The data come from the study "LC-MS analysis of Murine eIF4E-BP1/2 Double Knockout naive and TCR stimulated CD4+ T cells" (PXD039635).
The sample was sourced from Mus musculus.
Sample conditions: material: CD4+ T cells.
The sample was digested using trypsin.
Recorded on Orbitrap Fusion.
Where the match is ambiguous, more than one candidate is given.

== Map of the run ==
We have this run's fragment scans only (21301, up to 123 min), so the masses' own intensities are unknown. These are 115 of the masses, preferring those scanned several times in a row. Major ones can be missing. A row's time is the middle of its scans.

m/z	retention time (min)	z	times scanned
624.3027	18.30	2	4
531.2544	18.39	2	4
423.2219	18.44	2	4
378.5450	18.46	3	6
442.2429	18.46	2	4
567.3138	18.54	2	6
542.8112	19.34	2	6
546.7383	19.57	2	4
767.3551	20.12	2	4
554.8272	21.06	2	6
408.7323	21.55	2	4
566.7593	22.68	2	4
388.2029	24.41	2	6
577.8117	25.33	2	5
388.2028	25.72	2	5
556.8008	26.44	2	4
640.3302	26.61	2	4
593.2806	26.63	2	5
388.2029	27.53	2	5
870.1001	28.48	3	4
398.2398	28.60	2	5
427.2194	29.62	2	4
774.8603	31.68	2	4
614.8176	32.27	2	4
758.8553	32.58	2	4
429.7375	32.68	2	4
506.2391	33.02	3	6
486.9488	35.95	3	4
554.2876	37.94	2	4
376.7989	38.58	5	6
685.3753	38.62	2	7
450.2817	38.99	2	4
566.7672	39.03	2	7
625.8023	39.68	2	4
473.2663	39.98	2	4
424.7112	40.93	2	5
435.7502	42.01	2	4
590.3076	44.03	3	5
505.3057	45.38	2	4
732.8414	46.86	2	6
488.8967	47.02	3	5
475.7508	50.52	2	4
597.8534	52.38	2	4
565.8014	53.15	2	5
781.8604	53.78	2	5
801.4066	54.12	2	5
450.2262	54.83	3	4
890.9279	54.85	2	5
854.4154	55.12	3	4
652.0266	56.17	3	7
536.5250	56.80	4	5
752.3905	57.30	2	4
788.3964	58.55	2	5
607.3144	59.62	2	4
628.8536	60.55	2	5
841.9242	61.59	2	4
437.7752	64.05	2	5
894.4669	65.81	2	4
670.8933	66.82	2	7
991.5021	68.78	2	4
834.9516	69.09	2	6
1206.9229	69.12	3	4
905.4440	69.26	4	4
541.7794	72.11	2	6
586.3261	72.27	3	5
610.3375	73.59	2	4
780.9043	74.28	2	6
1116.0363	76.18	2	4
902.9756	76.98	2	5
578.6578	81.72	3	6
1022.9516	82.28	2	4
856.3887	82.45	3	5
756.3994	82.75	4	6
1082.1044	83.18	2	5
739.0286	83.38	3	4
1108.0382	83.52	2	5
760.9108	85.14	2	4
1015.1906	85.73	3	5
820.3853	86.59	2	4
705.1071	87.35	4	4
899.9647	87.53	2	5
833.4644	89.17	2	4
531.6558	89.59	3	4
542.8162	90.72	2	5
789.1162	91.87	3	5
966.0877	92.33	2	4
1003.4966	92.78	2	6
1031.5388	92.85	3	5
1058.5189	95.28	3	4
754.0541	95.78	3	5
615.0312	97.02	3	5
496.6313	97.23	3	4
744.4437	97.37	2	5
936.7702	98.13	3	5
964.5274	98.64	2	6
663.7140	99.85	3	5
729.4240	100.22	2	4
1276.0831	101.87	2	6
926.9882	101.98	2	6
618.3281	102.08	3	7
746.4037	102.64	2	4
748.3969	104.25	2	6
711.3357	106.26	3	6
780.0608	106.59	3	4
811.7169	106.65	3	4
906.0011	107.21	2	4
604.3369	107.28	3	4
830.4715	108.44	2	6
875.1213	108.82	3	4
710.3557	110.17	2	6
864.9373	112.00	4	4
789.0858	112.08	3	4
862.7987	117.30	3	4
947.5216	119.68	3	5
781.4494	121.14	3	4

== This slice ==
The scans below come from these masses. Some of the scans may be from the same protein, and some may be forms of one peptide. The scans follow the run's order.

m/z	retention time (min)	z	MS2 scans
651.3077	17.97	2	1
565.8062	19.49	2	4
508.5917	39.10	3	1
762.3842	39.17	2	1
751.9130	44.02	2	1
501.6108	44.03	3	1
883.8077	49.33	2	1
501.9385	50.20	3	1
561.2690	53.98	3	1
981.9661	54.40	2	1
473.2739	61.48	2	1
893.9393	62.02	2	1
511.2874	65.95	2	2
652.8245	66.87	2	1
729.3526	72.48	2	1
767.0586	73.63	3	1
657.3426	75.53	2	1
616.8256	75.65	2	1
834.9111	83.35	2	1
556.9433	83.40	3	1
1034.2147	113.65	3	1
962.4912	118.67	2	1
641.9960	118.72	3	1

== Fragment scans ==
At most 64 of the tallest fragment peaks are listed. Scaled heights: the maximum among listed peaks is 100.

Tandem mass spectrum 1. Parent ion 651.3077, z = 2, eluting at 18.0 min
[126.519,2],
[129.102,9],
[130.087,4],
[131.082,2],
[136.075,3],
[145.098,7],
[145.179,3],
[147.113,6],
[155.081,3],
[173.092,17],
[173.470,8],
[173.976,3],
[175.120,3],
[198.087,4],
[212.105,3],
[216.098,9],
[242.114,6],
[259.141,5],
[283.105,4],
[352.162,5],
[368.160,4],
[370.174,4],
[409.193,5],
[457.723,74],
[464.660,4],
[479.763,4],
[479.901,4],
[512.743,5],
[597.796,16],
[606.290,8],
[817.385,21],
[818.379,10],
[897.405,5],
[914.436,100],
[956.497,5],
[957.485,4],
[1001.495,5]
Interpreted peaks: 175.12 [y1 +R], 606.29 [y6], 817.39 [y8 +PN], 409.19 [y8²⁺], 914.44 [y9 +P], 457.72 [y9²⁺], 173.09 [b2 +AT], 352.16 [y7-NH3²⁺], 897.41 [y9-NH3], 512.74 [y10-H2O²⁺], 155.08 [b2-H2O], 242.11 [b3-H2O], 370.17 [b4-H2O], 145.10 [a2], 198.09 [internal SQ-H2O], 212.11 [internal PN], 216.10 [internal SQ]
Sequences that fit: {"ATSQPPNSSEAGR": "fairly confident"}
Source protein: Ena/VASP-like protein (Evl, P70429)

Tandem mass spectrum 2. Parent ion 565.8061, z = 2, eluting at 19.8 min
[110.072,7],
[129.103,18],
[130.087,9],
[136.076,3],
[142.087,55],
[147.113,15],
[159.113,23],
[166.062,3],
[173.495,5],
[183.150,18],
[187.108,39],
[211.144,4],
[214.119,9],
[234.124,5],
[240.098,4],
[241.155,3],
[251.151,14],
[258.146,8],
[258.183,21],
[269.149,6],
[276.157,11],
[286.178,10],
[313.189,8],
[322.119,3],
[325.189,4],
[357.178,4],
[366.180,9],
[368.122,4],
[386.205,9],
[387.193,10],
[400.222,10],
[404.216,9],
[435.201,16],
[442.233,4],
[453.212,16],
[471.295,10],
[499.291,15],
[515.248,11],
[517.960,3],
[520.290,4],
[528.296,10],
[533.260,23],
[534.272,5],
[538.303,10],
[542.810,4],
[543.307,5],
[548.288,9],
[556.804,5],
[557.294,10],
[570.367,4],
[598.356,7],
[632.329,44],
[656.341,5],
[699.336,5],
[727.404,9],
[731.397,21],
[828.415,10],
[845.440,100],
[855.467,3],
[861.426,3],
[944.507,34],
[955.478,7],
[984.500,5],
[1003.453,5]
Interpreted peaks: 147.11 [y1 +K], 276.16 [y2 +E], 404.22 [y3 +Q], 533.26 [y4 +E], 598.36 [b5], 727.40 [b6 +E], 855.47 [b7 +Q], 984.50 [b8 +E], 129.10 [y1-H2O], 130.09 [y1-NH3], 258.15 [y2-H2O], 386.21 [y3-H2O], 387.19 [y3-NH3], 515.25 [y4-H2O], 570.37 [a5], 556.80 [parent-H2O²⁺], 557.29 [parent-NH3²⁺]
Sequences that fit: {"QIKDLEQEK": "tentative"}

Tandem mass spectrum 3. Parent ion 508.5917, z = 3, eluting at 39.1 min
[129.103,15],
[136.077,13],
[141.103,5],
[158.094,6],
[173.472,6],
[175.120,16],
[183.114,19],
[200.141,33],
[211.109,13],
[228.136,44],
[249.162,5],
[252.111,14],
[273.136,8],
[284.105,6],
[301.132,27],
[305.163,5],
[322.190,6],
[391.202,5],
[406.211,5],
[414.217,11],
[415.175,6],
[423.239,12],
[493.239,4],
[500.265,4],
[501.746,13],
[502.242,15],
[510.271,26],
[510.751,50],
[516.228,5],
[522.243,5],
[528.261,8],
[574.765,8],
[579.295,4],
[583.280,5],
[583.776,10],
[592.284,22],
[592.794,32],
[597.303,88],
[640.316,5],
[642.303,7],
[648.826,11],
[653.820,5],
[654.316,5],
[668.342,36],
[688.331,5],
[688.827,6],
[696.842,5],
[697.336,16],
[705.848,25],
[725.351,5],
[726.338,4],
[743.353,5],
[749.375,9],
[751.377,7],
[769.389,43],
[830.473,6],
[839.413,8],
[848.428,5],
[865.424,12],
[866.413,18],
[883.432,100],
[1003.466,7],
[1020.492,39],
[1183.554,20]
Interpreted peaks: 175.12 [y1 +R], 322.19 [y2 +F], 423.24 [y3 +T], 510.27 [y4 +S], 597.30 [y5 +S], 668.34 [y6 +A], 769.39 [y7 +T], 883.43 [y8 +N], 1020.49 [y9 +H], 510.75 [y9²⁺], 1183.55 [y10 +Y], 592.28 [y10²⁺], 648.83 [y11²⁺ +I], 705.85 [y12²⁺ +N], 228.14 [b2 +IN], 158.09 [y1-NH3], 305.16 [y2-NH3], 406.21 [y3-NH3], 579.30 [y5-H2O], 751.38 [y7-H2O], 865.42 [y8-H2O], 866.41 [y8-NH3], 1003.47 [y9-NH3], 501.75 [y9-H2O²⁺], 502.24 [y9-NH3²⁺], 583.28 [y10-H2O²⁺], 640.32 [y11-NH3²⁺], 696.84 [y12-H2O²⁺], 697.34 [y12-NH3²⁺], 211.11 [b2-NH3], 839.41 [b7-NH3], 592.79 [b11-H2O²⁺], 200.14 [a2], 252.11 [internal HN], 273.14 [internal YH-CO], 301.13 [internal YH], 391.20 [internal NIY], 414.22 [internal IYH], 415.18 [internal YHN], 516.23 [internal YHNT], 528.26 [internal NIYH], 136.08 [immonium Y]
Sequences that fit: {"INIYHNTASSTFR": "confident"}
Source protein: Ena/VASP-like protein (Evl, P70429)

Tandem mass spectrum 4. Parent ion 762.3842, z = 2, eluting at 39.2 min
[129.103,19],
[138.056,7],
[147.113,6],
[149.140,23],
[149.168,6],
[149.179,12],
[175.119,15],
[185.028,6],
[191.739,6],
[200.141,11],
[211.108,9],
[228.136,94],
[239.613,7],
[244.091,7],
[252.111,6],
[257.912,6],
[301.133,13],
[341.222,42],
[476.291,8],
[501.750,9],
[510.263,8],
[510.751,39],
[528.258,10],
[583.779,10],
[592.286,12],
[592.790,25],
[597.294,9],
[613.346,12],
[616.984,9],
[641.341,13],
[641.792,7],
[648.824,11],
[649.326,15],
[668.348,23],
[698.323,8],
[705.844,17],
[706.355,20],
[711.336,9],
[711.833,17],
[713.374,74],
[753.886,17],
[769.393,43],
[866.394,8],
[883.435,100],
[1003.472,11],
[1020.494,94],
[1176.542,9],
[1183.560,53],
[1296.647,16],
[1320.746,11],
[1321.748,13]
Same neutral mass as scan 3, at another charge and at about the same time. Recurring here: scan 3's y7, y8, y9, y9²⁺, y10, y10²⁺, y11²⁺ and y12²⁺.
Interpreted peaks: 175.12 [y1 +R], 510.26 [y4 +STF], 597.29 [y5 +S], 668.35 [y6 +A], 769.39 [y7 +T], 883.44 [y8 +N], 1020.49 [y9 +H], 510.75 [y9²⁺], 1183.56 [y10 +Y], 592.29 [y10²⁺], 1296.65 [y11 +I], 648.82 [y11²⁺], 705.84 [y12²⁺ +N], 228.14 [b2 +IN], 341.22 [b3 +I], 641.34 [b5 +YH], 866.39 [y8-NH3], 1003.47 [y9-NH3], 501.75 [y9-H2O²⁺], 583.78 [y10-NH3²⁺], 211.11 [b2-NH3], 592.79 [b11-H2O²⁺], 200.14 [a2], 613.35 [a5], 753.89 [parent-NH3²⁺], 252.11 [internal HN], 301.13 [internal YH], 528.26 [internal NIYH], 649.33 [y11²⁺ iso1]
Sequences that fit: {"INIYHNTASSTFR": "confident"}
Source protein: Ena/VASP-like protein (Evl, P70429)

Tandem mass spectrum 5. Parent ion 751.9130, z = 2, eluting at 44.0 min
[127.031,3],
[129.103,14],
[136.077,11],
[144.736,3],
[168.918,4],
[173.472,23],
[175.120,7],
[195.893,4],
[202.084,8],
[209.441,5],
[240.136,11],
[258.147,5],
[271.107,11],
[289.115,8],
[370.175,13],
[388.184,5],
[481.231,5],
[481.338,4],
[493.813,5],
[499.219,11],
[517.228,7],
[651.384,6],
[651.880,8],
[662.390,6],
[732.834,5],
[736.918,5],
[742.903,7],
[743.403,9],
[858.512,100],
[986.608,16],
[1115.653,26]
Interpreted peaks: 175.12 [y1 +R], 662.39 [y6], 858.51 [y8 +PV], 986.61 [y9 +K], 493.81 [y9²⁺], 1115.65 [y10 +E], 651.38 [y12²⁺ +SV], 202.08 [b2 +SN], 289.12 [b3 +S], 388.18 [b4 +V], 517.23 [b5 +E], 271.11 [b3-H2O], 370.18 [b4-H2O], 499.22 [b5-H2O], 742.90 [parent-H2O²⁺], 743.40 [parent-NH3²⁺], 240.14 [internal EK-H2O], 258.15 [internal EK], 651.88 [y12²⁺ iso1]
Sequences that fit: {"SNSVEKPVSSLLSR": "confident"}
Source protein: Ena/VASP-like protein (Evl, P70429)

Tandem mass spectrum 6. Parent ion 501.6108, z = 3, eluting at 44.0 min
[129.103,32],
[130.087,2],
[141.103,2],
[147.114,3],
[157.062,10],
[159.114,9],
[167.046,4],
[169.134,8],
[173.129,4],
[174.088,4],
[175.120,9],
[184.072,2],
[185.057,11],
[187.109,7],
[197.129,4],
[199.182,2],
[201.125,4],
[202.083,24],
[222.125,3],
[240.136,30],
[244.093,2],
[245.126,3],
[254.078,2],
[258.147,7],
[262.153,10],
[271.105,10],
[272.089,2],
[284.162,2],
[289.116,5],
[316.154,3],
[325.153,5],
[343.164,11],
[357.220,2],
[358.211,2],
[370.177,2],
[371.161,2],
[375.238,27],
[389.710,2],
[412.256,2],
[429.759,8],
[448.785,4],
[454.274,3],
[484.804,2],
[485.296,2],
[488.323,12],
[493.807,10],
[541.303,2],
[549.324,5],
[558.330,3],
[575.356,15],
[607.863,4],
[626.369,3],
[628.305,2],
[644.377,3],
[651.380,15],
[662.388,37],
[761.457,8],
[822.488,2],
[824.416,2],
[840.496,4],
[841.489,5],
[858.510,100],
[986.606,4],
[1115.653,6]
The same neutral mass as scan 5, in a different charge state and at about the same time. Shared peaks include scan 5's b3, y1, y6, y8, y9, y9²⁺, y10 and y12²⁺.
Interpreted peaks: 175.12 [y1 +R], 262.15 [y2 +S], 375.24 [y3 +L], 488.32 [y4 +L], 575.36 [y5 +S], 662.39 [y6 +S], 761.46 [y7 +V], 858.51 [y8 +P], 429.76 [y8²⁺], 986.61 [y9 +K], 493.81 [y9²⁺], 1115.65 [y10 +E], 558.33 [y10²⁺], 607.86 [y11²⁺ +V], 651.38 [y12²⁺ +S], 202.08 [b2 +SN], 289.12 [b3 +S], 245.13 [y2-NH3], 358.21 [y3-NH3], 644.38 [y6-H2O], 840.50 [y8-H2O], 841.49 [y8-NH3], 484.80 [y9-H2O²⁺], 485.30 [y9-NH3²⁺], 549.32 [y10-H2O²⁺], 184.07 [b2-H2O], 185.06 [b2-NH3], 271.11 [b3-H2O], 272.09 [b3-NH3], 370.18 [b4-H2O], 371.16 [b4-NH3], 628.31 [b6-NH3], 824.42 [b8-NH3], 174.09 [a2], 159.11 [internal SV-CO], 169.13 [internal PV-CO], 173.13 [internal SL-CO], 187.11 [internal SV], 197.13 [internal PV], 201.13 [internal SL], 240.14 [internal EK-H2O], 258.15 [internal EK], 284.16 [internal PVS], 316.15 [internal SVE], 412.26 [internal KPVS]
Sequences that fit: {"SNSVEKPVSSLLSR": "confident"}
Source protein: Ena/VASP-like protein (Evl, P70429)

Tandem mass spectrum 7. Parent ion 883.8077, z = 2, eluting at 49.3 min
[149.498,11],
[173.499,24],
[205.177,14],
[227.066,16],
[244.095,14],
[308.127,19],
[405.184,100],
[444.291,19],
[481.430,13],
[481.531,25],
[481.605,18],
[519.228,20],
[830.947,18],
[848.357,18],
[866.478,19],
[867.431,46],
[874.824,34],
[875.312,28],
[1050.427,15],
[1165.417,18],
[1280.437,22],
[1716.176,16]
Interpreted peaks: 308.13 [y2 +C[+58.0055]K], 405.18 [y3 +P], 519.23 [y4 +N], 1165.42 [y9], 1280.44 [y10 +D], 244.10 [b2 +QD], 227.07 [b2-NH3], 875.31 [parent-NH3²⁺]
Sequences that fit: {"QDENDDDDDWNPC[+58.0055]K": "fairly confident"}
Source protein: Importin subunit beta-1 (Kpnb1, P70168)

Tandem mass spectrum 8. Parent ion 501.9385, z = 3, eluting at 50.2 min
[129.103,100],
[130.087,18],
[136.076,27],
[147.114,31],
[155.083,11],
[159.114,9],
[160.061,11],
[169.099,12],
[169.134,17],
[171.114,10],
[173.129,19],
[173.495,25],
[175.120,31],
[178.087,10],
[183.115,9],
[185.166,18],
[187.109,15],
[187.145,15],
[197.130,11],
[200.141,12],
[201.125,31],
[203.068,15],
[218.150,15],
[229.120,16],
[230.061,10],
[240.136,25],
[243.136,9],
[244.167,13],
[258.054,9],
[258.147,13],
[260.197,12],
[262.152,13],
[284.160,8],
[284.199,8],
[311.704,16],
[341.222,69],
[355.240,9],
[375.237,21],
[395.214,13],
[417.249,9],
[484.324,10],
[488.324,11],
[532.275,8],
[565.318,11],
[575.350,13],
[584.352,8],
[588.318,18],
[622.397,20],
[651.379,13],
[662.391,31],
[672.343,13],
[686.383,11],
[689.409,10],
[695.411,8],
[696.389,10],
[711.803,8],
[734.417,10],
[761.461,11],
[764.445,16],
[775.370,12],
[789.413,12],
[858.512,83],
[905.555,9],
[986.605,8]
Relative to scan 5, this peptide measures about 0.98 Da heavier. Shared peaks include that scan's y1, y6, y8, y9 and y12²⁺. Shifted by that mass: scan 5's b2 to 203.07.
Interpreted peaks: 175.12 [y1 +R], 262.15 [y2 +S], 375.24 [y3 +L], 488.32 [y4 +L], 575.35 [y5 +S], 662.39 [y6 +S], 761.46 [y7 +V], 858.51 [y8 +P], 986.61 [y9 +K], 651.38 [y12²⁺ +SVE], 203.07 [b2 +SN[+0.9840]], 284.16 [internal PVS]
Sequences that fit: {"SN[+0.9840]SVEKPVSSLLSR": "confident"}
Source protein: Ena/VASP-like protein (Evl, P70429)

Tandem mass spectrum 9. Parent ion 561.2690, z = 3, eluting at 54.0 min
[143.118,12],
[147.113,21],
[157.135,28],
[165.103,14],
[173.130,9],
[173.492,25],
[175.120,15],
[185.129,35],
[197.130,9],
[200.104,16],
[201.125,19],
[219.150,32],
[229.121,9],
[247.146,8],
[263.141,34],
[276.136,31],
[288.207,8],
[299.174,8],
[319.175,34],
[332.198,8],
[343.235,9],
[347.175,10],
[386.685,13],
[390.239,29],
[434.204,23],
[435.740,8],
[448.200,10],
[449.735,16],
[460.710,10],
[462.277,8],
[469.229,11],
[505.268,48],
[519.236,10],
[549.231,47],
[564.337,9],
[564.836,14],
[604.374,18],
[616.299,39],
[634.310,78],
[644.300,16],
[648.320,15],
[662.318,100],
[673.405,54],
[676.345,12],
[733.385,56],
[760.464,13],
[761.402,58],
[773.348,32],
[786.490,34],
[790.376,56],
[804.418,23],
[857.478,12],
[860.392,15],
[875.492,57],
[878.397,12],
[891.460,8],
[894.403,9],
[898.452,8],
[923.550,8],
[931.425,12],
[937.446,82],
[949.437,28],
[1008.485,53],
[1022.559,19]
Interpreted peaks: 175.12 [y1 +R], 288.21 [y2 +I], 185.13 [b2 +AI], 648.32 [b5 +WNY], 761.40 [b6 +I], 449.74 [b7²⁺ +H], 157.14 [a2]
Sequences that fit: {"AIWNYIHC[+58.0055]MFGIR": "fairly confident"}
Source protein: Sestrin-1 (Sesn1, P58006)

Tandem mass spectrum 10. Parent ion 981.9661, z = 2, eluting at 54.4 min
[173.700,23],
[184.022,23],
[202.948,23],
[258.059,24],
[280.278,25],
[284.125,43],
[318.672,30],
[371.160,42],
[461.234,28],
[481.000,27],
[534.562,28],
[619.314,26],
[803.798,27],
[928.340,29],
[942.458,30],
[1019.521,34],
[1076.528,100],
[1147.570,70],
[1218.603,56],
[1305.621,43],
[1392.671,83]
Interpreted peaks: 461.23 [y5], 619.31 [y7 +SA], 1019.52 [y11], 1076.53 [y12 +G], 1147.57 [y13 +A], 1218.60 [y14 +A], 1305.62 [y15 +S], 1392.67 [y16 +S], 371.16 [b4], 284.13 [internal PAD]
Sequences that fit: {"SPADSLSSAAGASELSAEGAGK": "fairly confident"}
Source protein: Interferon regulatory factor 2-binding protein 2 (Irf2bp2, E9Q1P8)

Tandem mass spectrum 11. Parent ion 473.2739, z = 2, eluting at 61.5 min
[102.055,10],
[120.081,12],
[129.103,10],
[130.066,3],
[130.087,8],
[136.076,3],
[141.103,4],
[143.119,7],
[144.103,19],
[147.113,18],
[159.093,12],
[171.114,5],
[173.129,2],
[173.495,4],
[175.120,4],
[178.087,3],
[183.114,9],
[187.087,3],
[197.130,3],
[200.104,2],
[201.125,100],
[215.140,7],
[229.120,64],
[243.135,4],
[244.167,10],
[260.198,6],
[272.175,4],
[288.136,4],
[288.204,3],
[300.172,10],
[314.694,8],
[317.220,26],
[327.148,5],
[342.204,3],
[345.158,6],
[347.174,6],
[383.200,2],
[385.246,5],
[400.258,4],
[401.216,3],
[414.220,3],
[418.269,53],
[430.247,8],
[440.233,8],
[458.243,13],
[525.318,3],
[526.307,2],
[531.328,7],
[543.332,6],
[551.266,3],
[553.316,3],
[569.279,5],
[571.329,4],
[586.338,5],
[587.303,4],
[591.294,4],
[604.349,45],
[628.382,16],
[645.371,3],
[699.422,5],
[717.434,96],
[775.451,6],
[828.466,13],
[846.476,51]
Interpreted peaks: 147.11 [y1 +K], 260.20 [y2 +I], 317.22 [y3 +G], 418.27 [y4 +T], 604.35 [y5 +W], 717.43 [y6 +L], 846.48 [y7 +E], 229.12 [b2 +VE], 342.20 [b3 +L], 129.10 [y1-H2O], 130.09 [y1-NH3], 400.26 [y4-H2O], 586.34 [y5-H2O], 699.42 [y6-H2O], 828.47 [y7-H2O], 201.13 [a2], 143.12 [internal GI-CO], 171.11 [internal GI], 215.14 [internal EL-CO], 243.14 [internal EL], 272.18 [internal LW-CO], 288.14 [internal WT], 300.17 [internal LW], 327.15 [internal WTG-H2O], 345.16 [internal WTG], 458.24 [internal LWTG], 102.06 [immonium E], 159.09 [immonium W]
Sequences that fit: {"VELWTGIK": "confident"}
Source protein: Selenoprotein H (Selenoh, Q3UQA7)

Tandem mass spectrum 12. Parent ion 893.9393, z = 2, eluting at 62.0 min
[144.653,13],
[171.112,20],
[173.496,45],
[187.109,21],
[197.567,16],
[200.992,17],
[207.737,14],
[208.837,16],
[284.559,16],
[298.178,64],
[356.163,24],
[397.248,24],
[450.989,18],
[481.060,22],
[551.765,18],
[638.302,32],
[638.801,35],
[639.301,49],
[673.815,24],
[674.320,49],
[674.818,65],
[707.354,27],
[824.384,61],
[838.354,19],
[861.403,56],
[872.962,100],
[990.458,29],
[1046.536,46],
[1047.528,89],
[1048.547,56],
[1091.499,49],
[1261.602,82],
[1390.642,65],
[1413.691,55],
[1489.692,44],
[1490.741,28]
Interpreted peaks: 861.40 [y7], 1091.50 [y9 +TE], 1261.60 [y11 +GL], 1390.64 [y12 +E], 298.18 [b3 +TPV], 397.25 [b4 +V], 171.11 [a2]
Sequences that fit: {"TPVVEGLTEGEEEELR": "fairly confident"}
Source protein: Tumor protein D54 (Tpd52l2, Q9CYZ2)

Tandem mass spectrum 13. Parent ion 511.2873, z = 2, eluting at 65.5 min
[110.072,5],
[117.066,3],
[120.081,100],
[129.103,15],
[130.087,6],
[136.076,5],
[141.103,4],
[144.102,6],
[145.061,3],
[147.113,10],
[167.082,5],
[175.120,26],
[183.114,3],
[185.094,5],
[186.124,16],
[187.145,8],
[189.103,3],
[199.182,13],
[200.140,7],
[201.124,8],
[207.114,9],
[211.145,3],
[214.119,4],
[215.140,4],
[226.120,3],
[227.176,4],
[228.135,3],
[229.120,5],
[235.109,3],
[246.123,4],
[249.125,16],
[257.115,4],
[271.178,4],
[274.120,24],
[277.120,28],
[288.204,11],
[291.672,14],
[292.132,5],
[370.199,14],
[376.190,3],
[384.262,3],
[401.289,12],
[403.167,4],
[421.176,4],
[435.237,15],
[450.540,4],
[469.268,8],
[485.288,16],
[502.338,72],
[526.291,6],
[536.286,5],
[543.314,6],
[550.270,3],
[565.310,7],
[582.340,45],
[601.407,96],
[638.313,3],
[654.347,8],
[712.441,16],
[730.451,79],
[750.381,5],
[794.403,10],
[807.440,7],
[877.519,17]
Interpreted peaks: 175.12 [y1 +R], 288.20 [y2 +L], 401.29 [y3 +L], 502.34 [y4 +T], 601.41 [y5 +V], 730.45 [y6 +E], 877.52 [y7 +F], 145.06 [b2 +GS], 292.13 [b3 +F], 421.18 [b4 +E], 271.18 [y2-NH3], 384.26 [y3-NH3], 712.44 [y6-H2O], 274.12 [b3-H2O], 403.17 [b4-H2O], 117.07 [a2], 183.11 [internal VT-H2O], 187.15 [internal TL-CO], 199.18 [internal LL-CO], 201.12 [internal VT], 207.11 [internal SF-CO], 215.14 [internal TL], 227.18 [internal LL], 229.12 [internal EV], 235.11 [internal SF], 249.13 [internal FE-CO], 277.12 [internal FE], 376.19 [internal FEV], 120.08 [immonium F]
Sequences that fit: {"GSFEVTLLR": "confident"}
Source protein: Selenoprotein H (Selenoh, Q3UQA7)

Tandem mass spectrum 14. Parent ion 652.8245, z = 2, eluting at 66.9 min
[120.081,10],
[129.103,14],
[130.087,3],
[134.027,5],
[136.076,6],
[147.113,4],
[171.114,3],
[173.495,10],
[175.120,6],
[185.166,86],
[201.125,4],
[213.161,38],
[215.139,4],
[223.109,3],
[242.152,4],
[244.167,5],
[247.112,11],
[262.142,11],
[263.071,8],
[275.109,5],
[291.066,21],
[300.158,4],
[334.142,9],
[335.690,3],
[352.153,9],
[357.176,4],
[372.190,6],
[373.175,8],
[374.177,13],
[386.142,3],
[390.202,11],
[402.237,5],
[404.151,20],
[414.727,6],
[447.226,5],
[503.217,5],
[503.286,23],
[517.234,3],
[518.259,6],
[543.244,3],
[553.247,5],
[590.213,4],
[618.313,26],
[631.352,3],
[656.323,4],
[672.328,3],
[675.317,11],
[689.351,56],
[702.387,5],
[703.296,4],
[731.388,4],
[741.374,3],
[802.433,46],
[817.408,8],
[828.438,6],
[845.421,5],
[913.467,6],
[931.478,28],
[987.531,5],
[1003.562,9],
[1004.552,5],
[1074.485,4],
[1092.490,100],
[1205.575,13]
Interpreted peaks: 147.11 [y1 +K], 262.14 [y2 +D], 390.20 [y3 +Q], 503.29 [y4 +L], 618.31 [y5 +D], 689.35 [y6 +A], 802.43 [y7 +L], 931.48 [y8 +E], 1092.49 [y9 +C[+58.0055]], 1205.58 [y10 +L], 213.16 [b2 +VL], 374.18 [b3 +C[+58.0055]], 503.22 [b4 +E], 129.10 [y1-H2O], 130.09 [y1-NH3], 372.19 [y3-H2O], 373.18 [y3-NH3], 672.33 [y6-NH3], 913.47 [y8-H2O], 1074.49 [y9-H2O], 185.17 [a2], 242.15 [internal LQ], 247.11 [internal LC[+58.0055]-CO], 263.07 [internal C[+58.0055]E-CO], 275.11 [internal LC[+58.0055]], 291.07 [internal C[+58.0055]E], 300.16 [internal LAD], 357.18 [internal DLQ], 386.14 [internal LC[+58.0055]E-H2O], 404.15 [internal LC[+58.0055]E], 517.23 [internal LC[+58.0055]EL]
Sequences that fit: {"VLC[+58.0055]ELADLQDK": "confident"}
Source protein: T-complex protein 1 subunit alpha (Tcp1, P11983)

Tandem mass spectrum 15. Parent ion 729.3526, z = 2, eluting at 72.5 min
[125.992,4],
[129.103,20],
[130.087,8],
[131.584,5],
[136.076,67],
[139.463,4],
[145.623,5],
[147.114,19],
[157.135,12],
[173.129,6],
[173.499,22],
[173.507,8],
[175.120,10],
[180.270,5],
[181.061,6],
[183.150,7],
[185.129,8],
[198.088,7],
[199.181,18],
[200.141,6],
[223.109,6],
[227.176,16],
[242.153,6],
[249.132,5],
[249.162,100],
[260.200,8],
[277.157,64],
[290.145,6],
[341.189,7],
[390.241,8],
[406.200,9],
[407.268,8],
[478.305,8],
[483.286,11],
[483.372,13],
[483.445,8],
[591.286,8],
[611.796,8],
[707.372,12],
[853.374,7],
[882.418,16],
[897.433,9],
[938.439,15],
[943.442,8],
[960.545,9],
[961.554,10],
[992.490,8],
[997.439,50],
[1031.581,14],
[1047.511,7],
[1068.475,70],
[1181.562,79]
Interpreted peaks: 147.11 [y1 +K], 260.20 [y2 +I], 407.27 [y3 +F], 478.31 [y4 +A], 882.42 [y7 +C[+58.0055]NE], 997.44 [y8 +D], 1068.48 [y9 +A], 1181.56 [y10 +L], 591.29 [y10²⁺], 277.16 [b2 +YL], 390.24 [b3 +L], 129.10 [y1-H2O], 130.09 [y1-NH3], 249.16 [a2], 157.14 [internal LA-CO], 185.13 [internal LA], 199.18 [internal LL-CO], 227.18 [internal LL], 136.08 [immonium Y]
Sequences that fit: {"YLLADC[+58.0055]NEAFIK": "confident"}
Source protein: Double-strand-break repair protein rad21 homolog (Rad21, Q61550)

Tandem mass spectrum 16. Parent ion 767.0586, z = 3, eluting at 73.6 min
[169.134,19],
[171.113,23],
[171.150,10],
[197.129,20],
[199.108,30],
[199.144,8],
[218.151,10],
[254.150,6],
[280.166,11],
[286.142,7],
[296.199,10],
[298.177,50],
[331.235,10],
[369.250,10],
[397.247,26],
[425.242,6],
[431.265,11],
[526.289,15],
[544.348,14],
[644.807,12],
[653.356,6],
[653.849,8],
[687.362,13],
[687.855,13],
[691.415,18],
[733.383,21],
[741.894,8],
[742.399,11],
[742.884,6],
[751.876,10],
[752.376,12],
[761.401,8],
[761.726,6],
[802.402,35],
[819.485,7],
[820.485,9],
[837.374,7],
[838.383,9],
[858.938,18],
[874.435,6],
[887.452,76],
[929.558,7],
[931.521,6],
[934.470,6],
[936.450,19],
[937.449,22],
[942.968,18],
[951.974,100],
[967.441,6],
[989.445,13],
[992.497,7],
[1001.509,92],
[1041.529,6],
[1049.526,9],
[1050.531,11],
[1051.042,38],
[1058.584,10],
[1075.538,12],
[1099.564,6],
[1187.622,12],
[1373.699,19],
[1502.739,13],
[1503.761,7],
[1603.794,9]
Compared with scan 12, this peptide measures about 512.29 Da heavier. The peaks in common include that scan's b3 and b4. Moved by the same mass: scan 12's y7 to 1373.70 (y12 here), y9 to 1603.79 (y14 here).
Interpreted peaks: 218.15 [y2 +AK], 331.24 [y3 +L], 929.56 [y8], 1058.58 [y9 +E], 1187.62 [y10 +E], 1373.70 [y12 +GE], 687.36 [y12²⁺], 1502.74 [y13 +E], 751.88 [y13²⁺], 1603.79 [y14 +T], 802.40 [y14²⁺], 858.94 [y15²⁺ +L], 887.45 [y16²⁺ +G], 951.97 [y17²⁺ +E], 1001.51 [y18²⁺ +V], 1051.04 [y19²⁺ +V], 1099.56 [y20²⁺ +P], 733.38 [y20³⁺], 199.11 [b2 +TP], 298.18 [b3 +V], 397.25 [b4 +V], 526.29 [b5 +E], 1041.53 [b19²⁺], 942.97 [y17-H2O²⁺], 992.50 [y18-H2O²⁺], 280.17 [b3-H2O], 171.11 [a2], 369.25 [a4], 169.13 [internal PV-CO], 171.15 [internal VV-CO], 197.13 [internal PV], 199.14 [internal VV], 286.14 [internal VEG], 296.20 [internal PVV], 425.24 [internal PVVE], 752.38 [y13²⁺ iso1]
Sequences that fit: {"TPVVEGLTEGEEEELRAELAK": "confident"}
Source protein: Tumor protein D54 (Tpd52l2, Q9CYZ2)

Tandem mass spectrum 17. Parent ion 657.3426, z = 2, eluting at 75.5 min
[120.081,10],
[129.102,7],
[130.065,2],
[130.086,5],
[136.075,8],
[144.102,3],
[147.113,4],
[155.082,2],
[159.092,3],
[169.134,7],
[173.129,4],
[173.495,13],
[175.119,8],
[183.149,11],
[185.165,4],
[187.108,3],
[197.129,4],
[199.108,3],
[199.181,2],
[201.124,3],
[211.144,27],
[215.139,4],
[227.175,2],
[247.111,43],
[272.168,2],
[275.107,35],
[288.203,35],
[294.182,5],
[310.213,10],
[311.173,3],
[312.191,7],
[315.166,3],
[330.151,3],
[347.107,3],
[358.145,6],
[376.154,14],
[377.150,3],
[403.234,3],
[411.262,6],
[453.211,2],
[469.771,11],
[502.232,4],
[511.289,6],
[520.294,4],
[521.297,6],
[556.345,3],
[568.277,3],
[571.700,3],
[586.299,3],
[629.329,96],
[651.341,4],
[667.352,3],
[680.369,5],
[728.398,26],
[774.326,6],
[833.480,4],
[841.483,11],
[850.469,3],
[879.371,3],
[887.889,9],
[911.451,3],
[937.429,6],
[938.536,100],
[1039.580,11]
Interpreted peaks: 175.12 [y1 +R], 288.20 [y2 +L], 403.23 [y3 +D], 629.33 [y5 +PE], 315.17 [y5²⁺], 728.40 [y6 +V], 841.48 [y7 +L], 938.54 [y8 +P], 469.77 [y8²⁺], 1039.58 [y9 +T], 520.29 [y9²⁺], 275.11 [b2 +C[+58.0055]L], 376.15 [b3 +T], 586.30 [b5 +PL], 911.45 [b8 +VPE], 511.29 [y9-H2O²⁺], 358.15 [b3-H2O], 568.28 [b5-H2O], 667.35 [b6-H2O], 247.11 [a2], 169.13 [internal VP-CO], 183.15 [internal PL-CO], 197.13 [internal VP], 199.11 [internal TP], 211.14 [internal PL], 215.14 [internal LT], 294.18 [internal LTP-H2O], 310.21 [internal PLV], 312.19 [internal LTP], 411.26 [internal TPLV], 651.34 [internal PLVPED]
Sequences that fit: {"C[+58.0055]LTPLVPEDLR": "confident"}
Source protein: Double-strand-break repair protein rad21 homolog (Rad21, Q61550)

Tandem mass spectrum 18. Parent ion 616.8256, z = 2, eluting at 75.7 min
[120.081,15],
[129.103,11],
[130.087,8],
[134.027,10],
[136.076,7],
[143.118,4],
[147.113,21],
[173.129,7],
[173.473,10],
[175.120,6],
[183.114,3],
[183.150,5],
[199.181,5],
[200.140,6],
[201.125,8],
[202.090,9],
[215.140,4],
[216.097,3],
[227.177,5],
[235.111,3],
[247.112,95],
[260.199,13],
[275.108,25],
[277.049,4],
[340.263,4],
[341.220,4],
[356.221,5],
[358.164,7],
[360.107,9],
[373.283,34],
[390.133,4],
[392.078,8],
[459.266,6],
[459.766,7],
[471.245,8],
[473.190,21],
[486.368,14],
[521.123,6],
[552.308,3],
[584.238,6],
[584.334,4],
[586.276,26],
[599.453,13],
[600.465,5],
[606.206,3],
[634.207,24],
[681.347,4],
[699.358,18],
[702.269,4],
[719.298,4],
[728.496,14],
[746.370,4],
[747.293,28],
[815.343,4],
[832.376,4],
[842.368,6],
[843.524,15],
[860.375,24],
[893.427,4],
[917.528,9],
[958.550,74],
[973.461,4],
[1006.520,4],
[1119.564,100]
Interpreted peaks: 147.11 [y1 +K], 260.20 [y2 +I], 373.28 [y3 +L], 486.37 [y4 +I], 599.45 [y5 +L], 728.50 [y6 +E], 843.52 [y7 +D], 958.55 [y8 +D], 1119.56 [y9 +C[+58.0055]], 275.11 [b2 +IC[+58.0055]], 390.13 [b3 +D], 634.21 [b5 +DE], 747.29 [b6 +L], 860.38 [b7 +I], 973.46 [b8 +L], 129.10 [y1-H2O], 130.09 [y1-NH3], 842.37 [b7-H2O], 247.11 [a2], 719.30 [a6], 832.38 [a7], 199.18 [internal LI-CO], 227.18 [internal LI], 277.05 [internal C[+58.0055]D], 340.26 [internal LIL], 356.22 [internal ELI], 358.16 [internal DEL], 360.11 [internal DDE], 392.08 [internal C[+58.0055]DD], 471.25 [internal DELI], 473.19 [internal DDEL], 521.12 [internal C[+58.0055]DDE]
Sequences that fit: {"IC[+58.0055]DDELILIK": "confident"}
Source protein: T-complex protein 1 subunit alpha (Tcp1, P11983)

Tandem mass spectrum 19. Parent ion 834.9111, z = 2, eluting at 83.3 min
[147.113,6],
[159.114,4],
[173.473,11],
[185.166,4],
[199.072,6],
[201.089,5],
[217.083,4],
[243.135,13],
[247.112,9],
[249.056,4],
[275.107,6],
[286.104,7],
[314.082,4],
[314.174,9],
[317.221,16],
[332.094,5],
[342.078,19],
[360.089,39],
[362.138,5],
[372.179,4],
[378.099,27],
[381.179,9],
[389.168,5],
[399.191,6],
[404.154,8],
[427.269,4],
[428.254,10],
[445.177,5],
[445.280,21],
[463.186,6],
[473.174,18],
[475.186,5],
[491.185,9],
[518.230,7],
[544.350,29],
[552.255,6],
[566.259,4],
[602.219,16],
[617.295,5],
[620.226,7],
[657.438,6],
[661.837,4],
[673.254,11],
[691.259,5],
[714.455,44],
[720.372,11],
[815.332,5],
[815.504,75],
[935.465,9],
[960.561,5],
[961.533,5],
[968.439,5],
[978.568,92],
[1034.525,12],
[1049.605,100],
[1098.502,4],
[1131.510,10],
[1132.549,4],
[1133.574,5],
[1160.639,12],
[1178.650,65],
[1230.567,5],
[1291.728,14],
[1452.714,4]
Interpreted peaks: 147.11 [y1 +K], 317.22 [y3 +GL], 445.28 [y4 +Q], 544.35 [y5 +V], 657.44 [y6 +I], 714.46 [y7 +G], 815.50 [y8 +T], 978.57 [y9 +Y], 1049.61 [y10 +A], 1178.65 [y11 +E], 1291.73 [y12 +L], 217.08 [b2 +ES], 378.10 [b3 +C[+58.0055]], 491.19 [b4 +L], 620.23 [b5 +E], 691.26 [b6 +A], 427.27 [y4-H2O], 428.25 [y4-NH3], 960.56 [y9-H2O], 961.53 [y9-NH3], 1160.64 [y11-H2O], 199.07 [b2-H2O], 360.09 [b3-H2O], 473.17 [b4-H2O], 602.22 [b5-H2O], 673.25 [b6-H2O], 463.19 [a4], 201.09 [internal EA], 243.14 [internal LE], 247.11 [internal C[+58.0055]L-CO], 249.06 [internal SC[+58.0055]], 275.11 [internal C[+58.0055]L], 314.17 [internal LEA], 362.14 [internal SC[+58.0055]L], 404.15 [internal C[+58.0055]LE], 475.19 [internal C[+58.0055]LEA]
Sequences that fit: {"ESC[+58.0055]LEAYTGIVQGLK": "confident"}
Source protein: Importin subunit beta-1 (Kpnb1, P70168)

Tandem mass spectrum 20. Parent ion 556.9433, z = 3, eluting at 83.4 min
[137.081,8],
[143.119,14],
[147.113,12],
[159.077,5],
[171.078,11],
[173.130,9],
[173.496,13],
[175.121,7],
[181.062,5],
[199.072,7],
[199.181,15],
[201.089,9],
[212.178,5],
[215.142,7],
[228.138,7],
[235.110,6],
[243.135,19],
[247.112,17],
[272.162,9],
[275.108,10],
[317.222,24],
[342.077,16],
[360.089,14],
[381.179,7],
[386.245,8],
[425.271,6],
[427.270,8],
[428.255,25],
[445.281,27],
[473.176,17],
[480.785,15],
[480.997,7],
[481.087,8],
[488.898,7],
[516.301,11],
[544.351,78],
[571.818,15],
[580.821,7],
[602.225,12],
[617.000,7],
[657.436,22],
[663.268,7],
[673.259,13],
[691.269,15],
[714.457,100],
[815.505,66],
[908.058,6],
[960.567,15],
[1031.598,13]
The same neutral mass as scan 19, at another charge and at about the same time. Recurring here: that scan's b6, y1, y3, y4, y5, y6, y7 and y8.
Interpreted peaks: 147.11 [y1 +K], 317.22 [y3 +GL], 445.28 [y4 +Q], 544.35 [y5 +V], 657.44 [y6 +I], 714.46 [y7 +G], 815.51 [y8 +T], 691.27 [b6], 427.27 [y4-H2O], 428.26 [y4-NH3], 960.57 [y9-H2O], 480.79 [y9-H2O²⁺], 1031.60 [y10-H2O], 516.30 [y10-H2O²⁺], 580.82 [y11-H2O²⁺], 199.07 [b2-H2O], 360.09 [b3-H2O], 473.18 [b4-H2O], 602.23 [b5-H2O], 673.26 [b6-H2O], 663.27 [a6], 159.08 [internal TG], 201.09 [internal EA], 215.14 [internal LE-CO], 228.14 [internal VQ], 235.11 [internal AY], 243.14 [internal LE], 247.11 [internal C[+58.0055]L-CO], 272.16 [internal TGI], 275.11 [internal C[+58.0055]L]
Sequences that fit: {"ESC[+58.0055]LEAYTGIVQGLK": "confident"}
Source protein: Importin subunit beta-1 (Kpnb1, P70168)

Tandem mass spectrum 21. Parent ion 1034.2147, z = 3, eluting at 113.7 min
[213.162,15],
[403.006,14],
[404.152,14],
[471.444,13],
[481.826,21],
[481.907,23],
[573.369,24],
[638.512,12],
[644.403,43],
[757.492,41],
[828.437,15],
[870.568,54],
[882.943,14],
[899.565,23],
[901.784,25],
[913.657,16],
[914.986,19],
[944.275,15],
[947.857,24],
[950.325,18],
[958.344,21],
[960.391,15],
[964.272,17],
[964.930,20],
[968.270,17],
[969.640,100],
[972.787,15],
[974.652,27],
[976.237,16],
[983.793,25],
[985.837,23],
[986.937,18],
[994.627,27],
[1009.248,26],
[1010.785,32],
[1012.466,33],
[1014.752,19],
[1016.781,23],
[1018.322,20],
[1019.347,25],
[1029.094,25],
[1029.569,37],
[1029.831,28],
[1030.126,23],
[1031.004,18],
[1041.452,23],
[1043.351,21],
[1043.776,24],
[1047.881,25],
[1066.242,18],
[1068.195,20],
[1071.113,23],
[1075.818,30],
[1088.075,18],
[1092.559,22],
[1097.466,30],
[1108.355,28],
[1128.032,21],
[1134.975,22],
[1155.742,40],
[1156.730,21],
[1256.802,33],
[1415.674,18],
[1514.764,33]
Interpreted peaks: 573.37 [y5], 644.40 [y6 +A], 757.49 [y7 +I], 870.57 [y8 +I], 969.64 [y9 +V], 1155.74 [y11 +SV], 1256.80 [y12 +T], 1029.57 [y20²⁺], 213.16 [b2 +VL], 1415.67 [b12], 1514.76 [b13 +V], 964.93 [b18-NH3²⁺], 404.15 [internal LC[+58.0055]E]
Sequences that fit: {"VLC[+58.0055]ELADLQDKEVGDGTTSVVIIAAELLK": "fairly confident"}
Source protein: T-complex protein 1 subunit alpha (Tcp1, P11983)

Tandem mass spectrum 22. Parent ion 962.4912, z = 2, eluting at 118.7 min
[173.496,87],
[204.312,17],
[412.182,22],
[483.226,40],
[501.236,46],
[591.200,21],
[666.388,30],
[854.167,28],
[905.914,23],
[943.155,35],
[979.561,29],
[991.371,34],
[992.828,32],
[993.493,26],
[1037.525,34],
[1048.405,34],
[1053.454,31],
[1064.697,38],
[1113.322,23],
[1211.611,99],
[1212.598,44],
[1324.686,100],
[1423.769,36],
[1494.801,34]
Interpreted peaks: 666.39 [y6], 979.56 [y9 +ELA], 1211.61 [y11 +C[+58.0055]A], 1324.69 [y12 +I], 1423.77 [y13 +V], 1494.80 [y14 +A], 501.24 [b6], 412.18 [b5-H2O], 483.23 [b6-H2O]
Sequences that fit: {"DGVSAAVIC[+58.0055]AELASFLATK": "fairly confident"}
Source protein: Phosphopentomutase (Pgm2, Q7TSV4)

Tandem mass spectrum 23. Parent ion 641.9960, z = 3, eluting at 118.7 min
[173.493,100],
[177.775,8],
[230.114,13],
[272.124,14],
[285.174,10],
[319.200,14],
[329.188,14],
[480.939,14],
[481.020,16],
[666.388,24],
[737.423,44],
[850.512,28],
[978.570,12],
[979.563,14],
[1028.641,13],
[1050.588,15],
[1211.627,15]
Interpreted peaks: 319.20 [y3 +ATK], 666.39 [y6 +SFL], 737.42 [y7 +A], 850.51 [y8 +L], 979.56 [y9 +E], 1050.59 [y10 +A], 272.12 [b3 +DGV], 230.11 [internal SAA]
Sequences that fit: {"DGVSAAVIC[+58.0055]AELASFLATK": "fairly confident"}
Source protein: Phosphopentomutase (Pgm2, Q7TSV4)

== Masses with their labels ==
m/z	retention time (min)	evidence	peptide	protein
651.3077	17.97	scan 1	ATSQPPNSSEAGR	Evl
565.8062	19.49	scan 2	QIKDLEQEK (uncertain)	-
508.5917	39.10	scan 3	INIYHNTASSTFR	Evl
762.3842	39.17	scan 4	INIYHNTASSTFR	Evl
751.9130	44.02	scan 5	SNSVEKPVSSLLSR	Evl
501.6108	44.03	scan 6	SNSVEKPVSSLLSR	Evl
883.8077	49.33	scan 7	QDENDDDDDWNPC[+58.0055]K	Kpnb1
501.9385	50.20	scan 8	SN[+0.9840]SVEKPVSSLLSR	Evl
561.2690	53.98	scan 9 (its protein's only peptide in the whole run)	AIWNYIHC[+58.0055]MFGIR	Sesn1 (rests on one peptide)
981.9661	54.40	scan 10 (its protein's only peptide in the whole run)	SPADSLSSAAGASELSAEGAGK	Irf2bp2 (rests on one peptide)
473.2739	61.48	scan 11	VELWTGIK	Selenoh
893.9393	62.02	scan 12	TPVVEGLTEGEEEELR	Tpd52l2
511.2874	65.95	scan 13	GSFEVTLLR	Selenoh
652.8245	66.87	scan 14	VLC[+58.0055]ELADLQDK	Tcp1
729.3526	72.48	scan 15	YLLADC[+58.0055]NEAFIK	Rad21
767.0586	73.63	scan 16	TPVVEGLTEGEEEELRAELAK	Tpd52l2
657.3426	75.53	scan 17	C[+58.0055]LTPLVPEDLR	Rad21
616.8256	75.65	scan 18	IC[+58.0055]DDELILIK	Tcp1
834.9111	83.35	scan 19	ESC[+58.0055]LEAYTGIVQGLK	Kpnb1
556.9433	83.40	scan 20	ESC[+58.0055]LEAYTGIVQGLK	Kpnb1
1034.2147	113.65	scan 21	VLC[+58.0055]ELADLQDKEVGDGTTSVVIIAAELLK	Tcp1
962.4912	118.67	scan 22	DGVSAAVIC[+58.0055]AELASFLATK	Pgm2
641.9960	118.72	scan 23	DGVSAAVIC[+58.0055]AELASFLATK	Pgm2

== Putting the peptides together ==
- Scans 1, 3, 4, 5, 6 and 8: 3 peptides of Ena/VASP-like protein (Evl, P70429). These scans cover residues 36-48, 309-321 and 327-340 of its 414 residues.
- Scans 7, 19 and 20: 2 peptides of Importin subunit beta-1 (Kpnb1, P70168). These scans cover residues 333-346 and 763-777 of its 876 residues.
- Scans 11 and 13: 2 peptides of Selenoprotein H (Selenoh, Q3UQA7). These scans cover residues 71-79 and 85-92 of its 116 residues.
- Scans 12 and 16: 2 peptides of Tumor protein D54 (Tpd52l2, Q9CYZ2). These scans cover residues 35-55 of its 220 residues.
- Scans 14, 18 and 21: 3 peptides of T-complex protein 1 subunit alpha (Tcp1, P11983). These scans cover residues 74-102 and 356-365 of its 556 residues.
- Scans 15 and 17: 2 peptides of Double-strand-break repair protein rad21 homolog (Rad21, Q61550). These scans cover residues 73-84 and 392-402 of its 635 residues.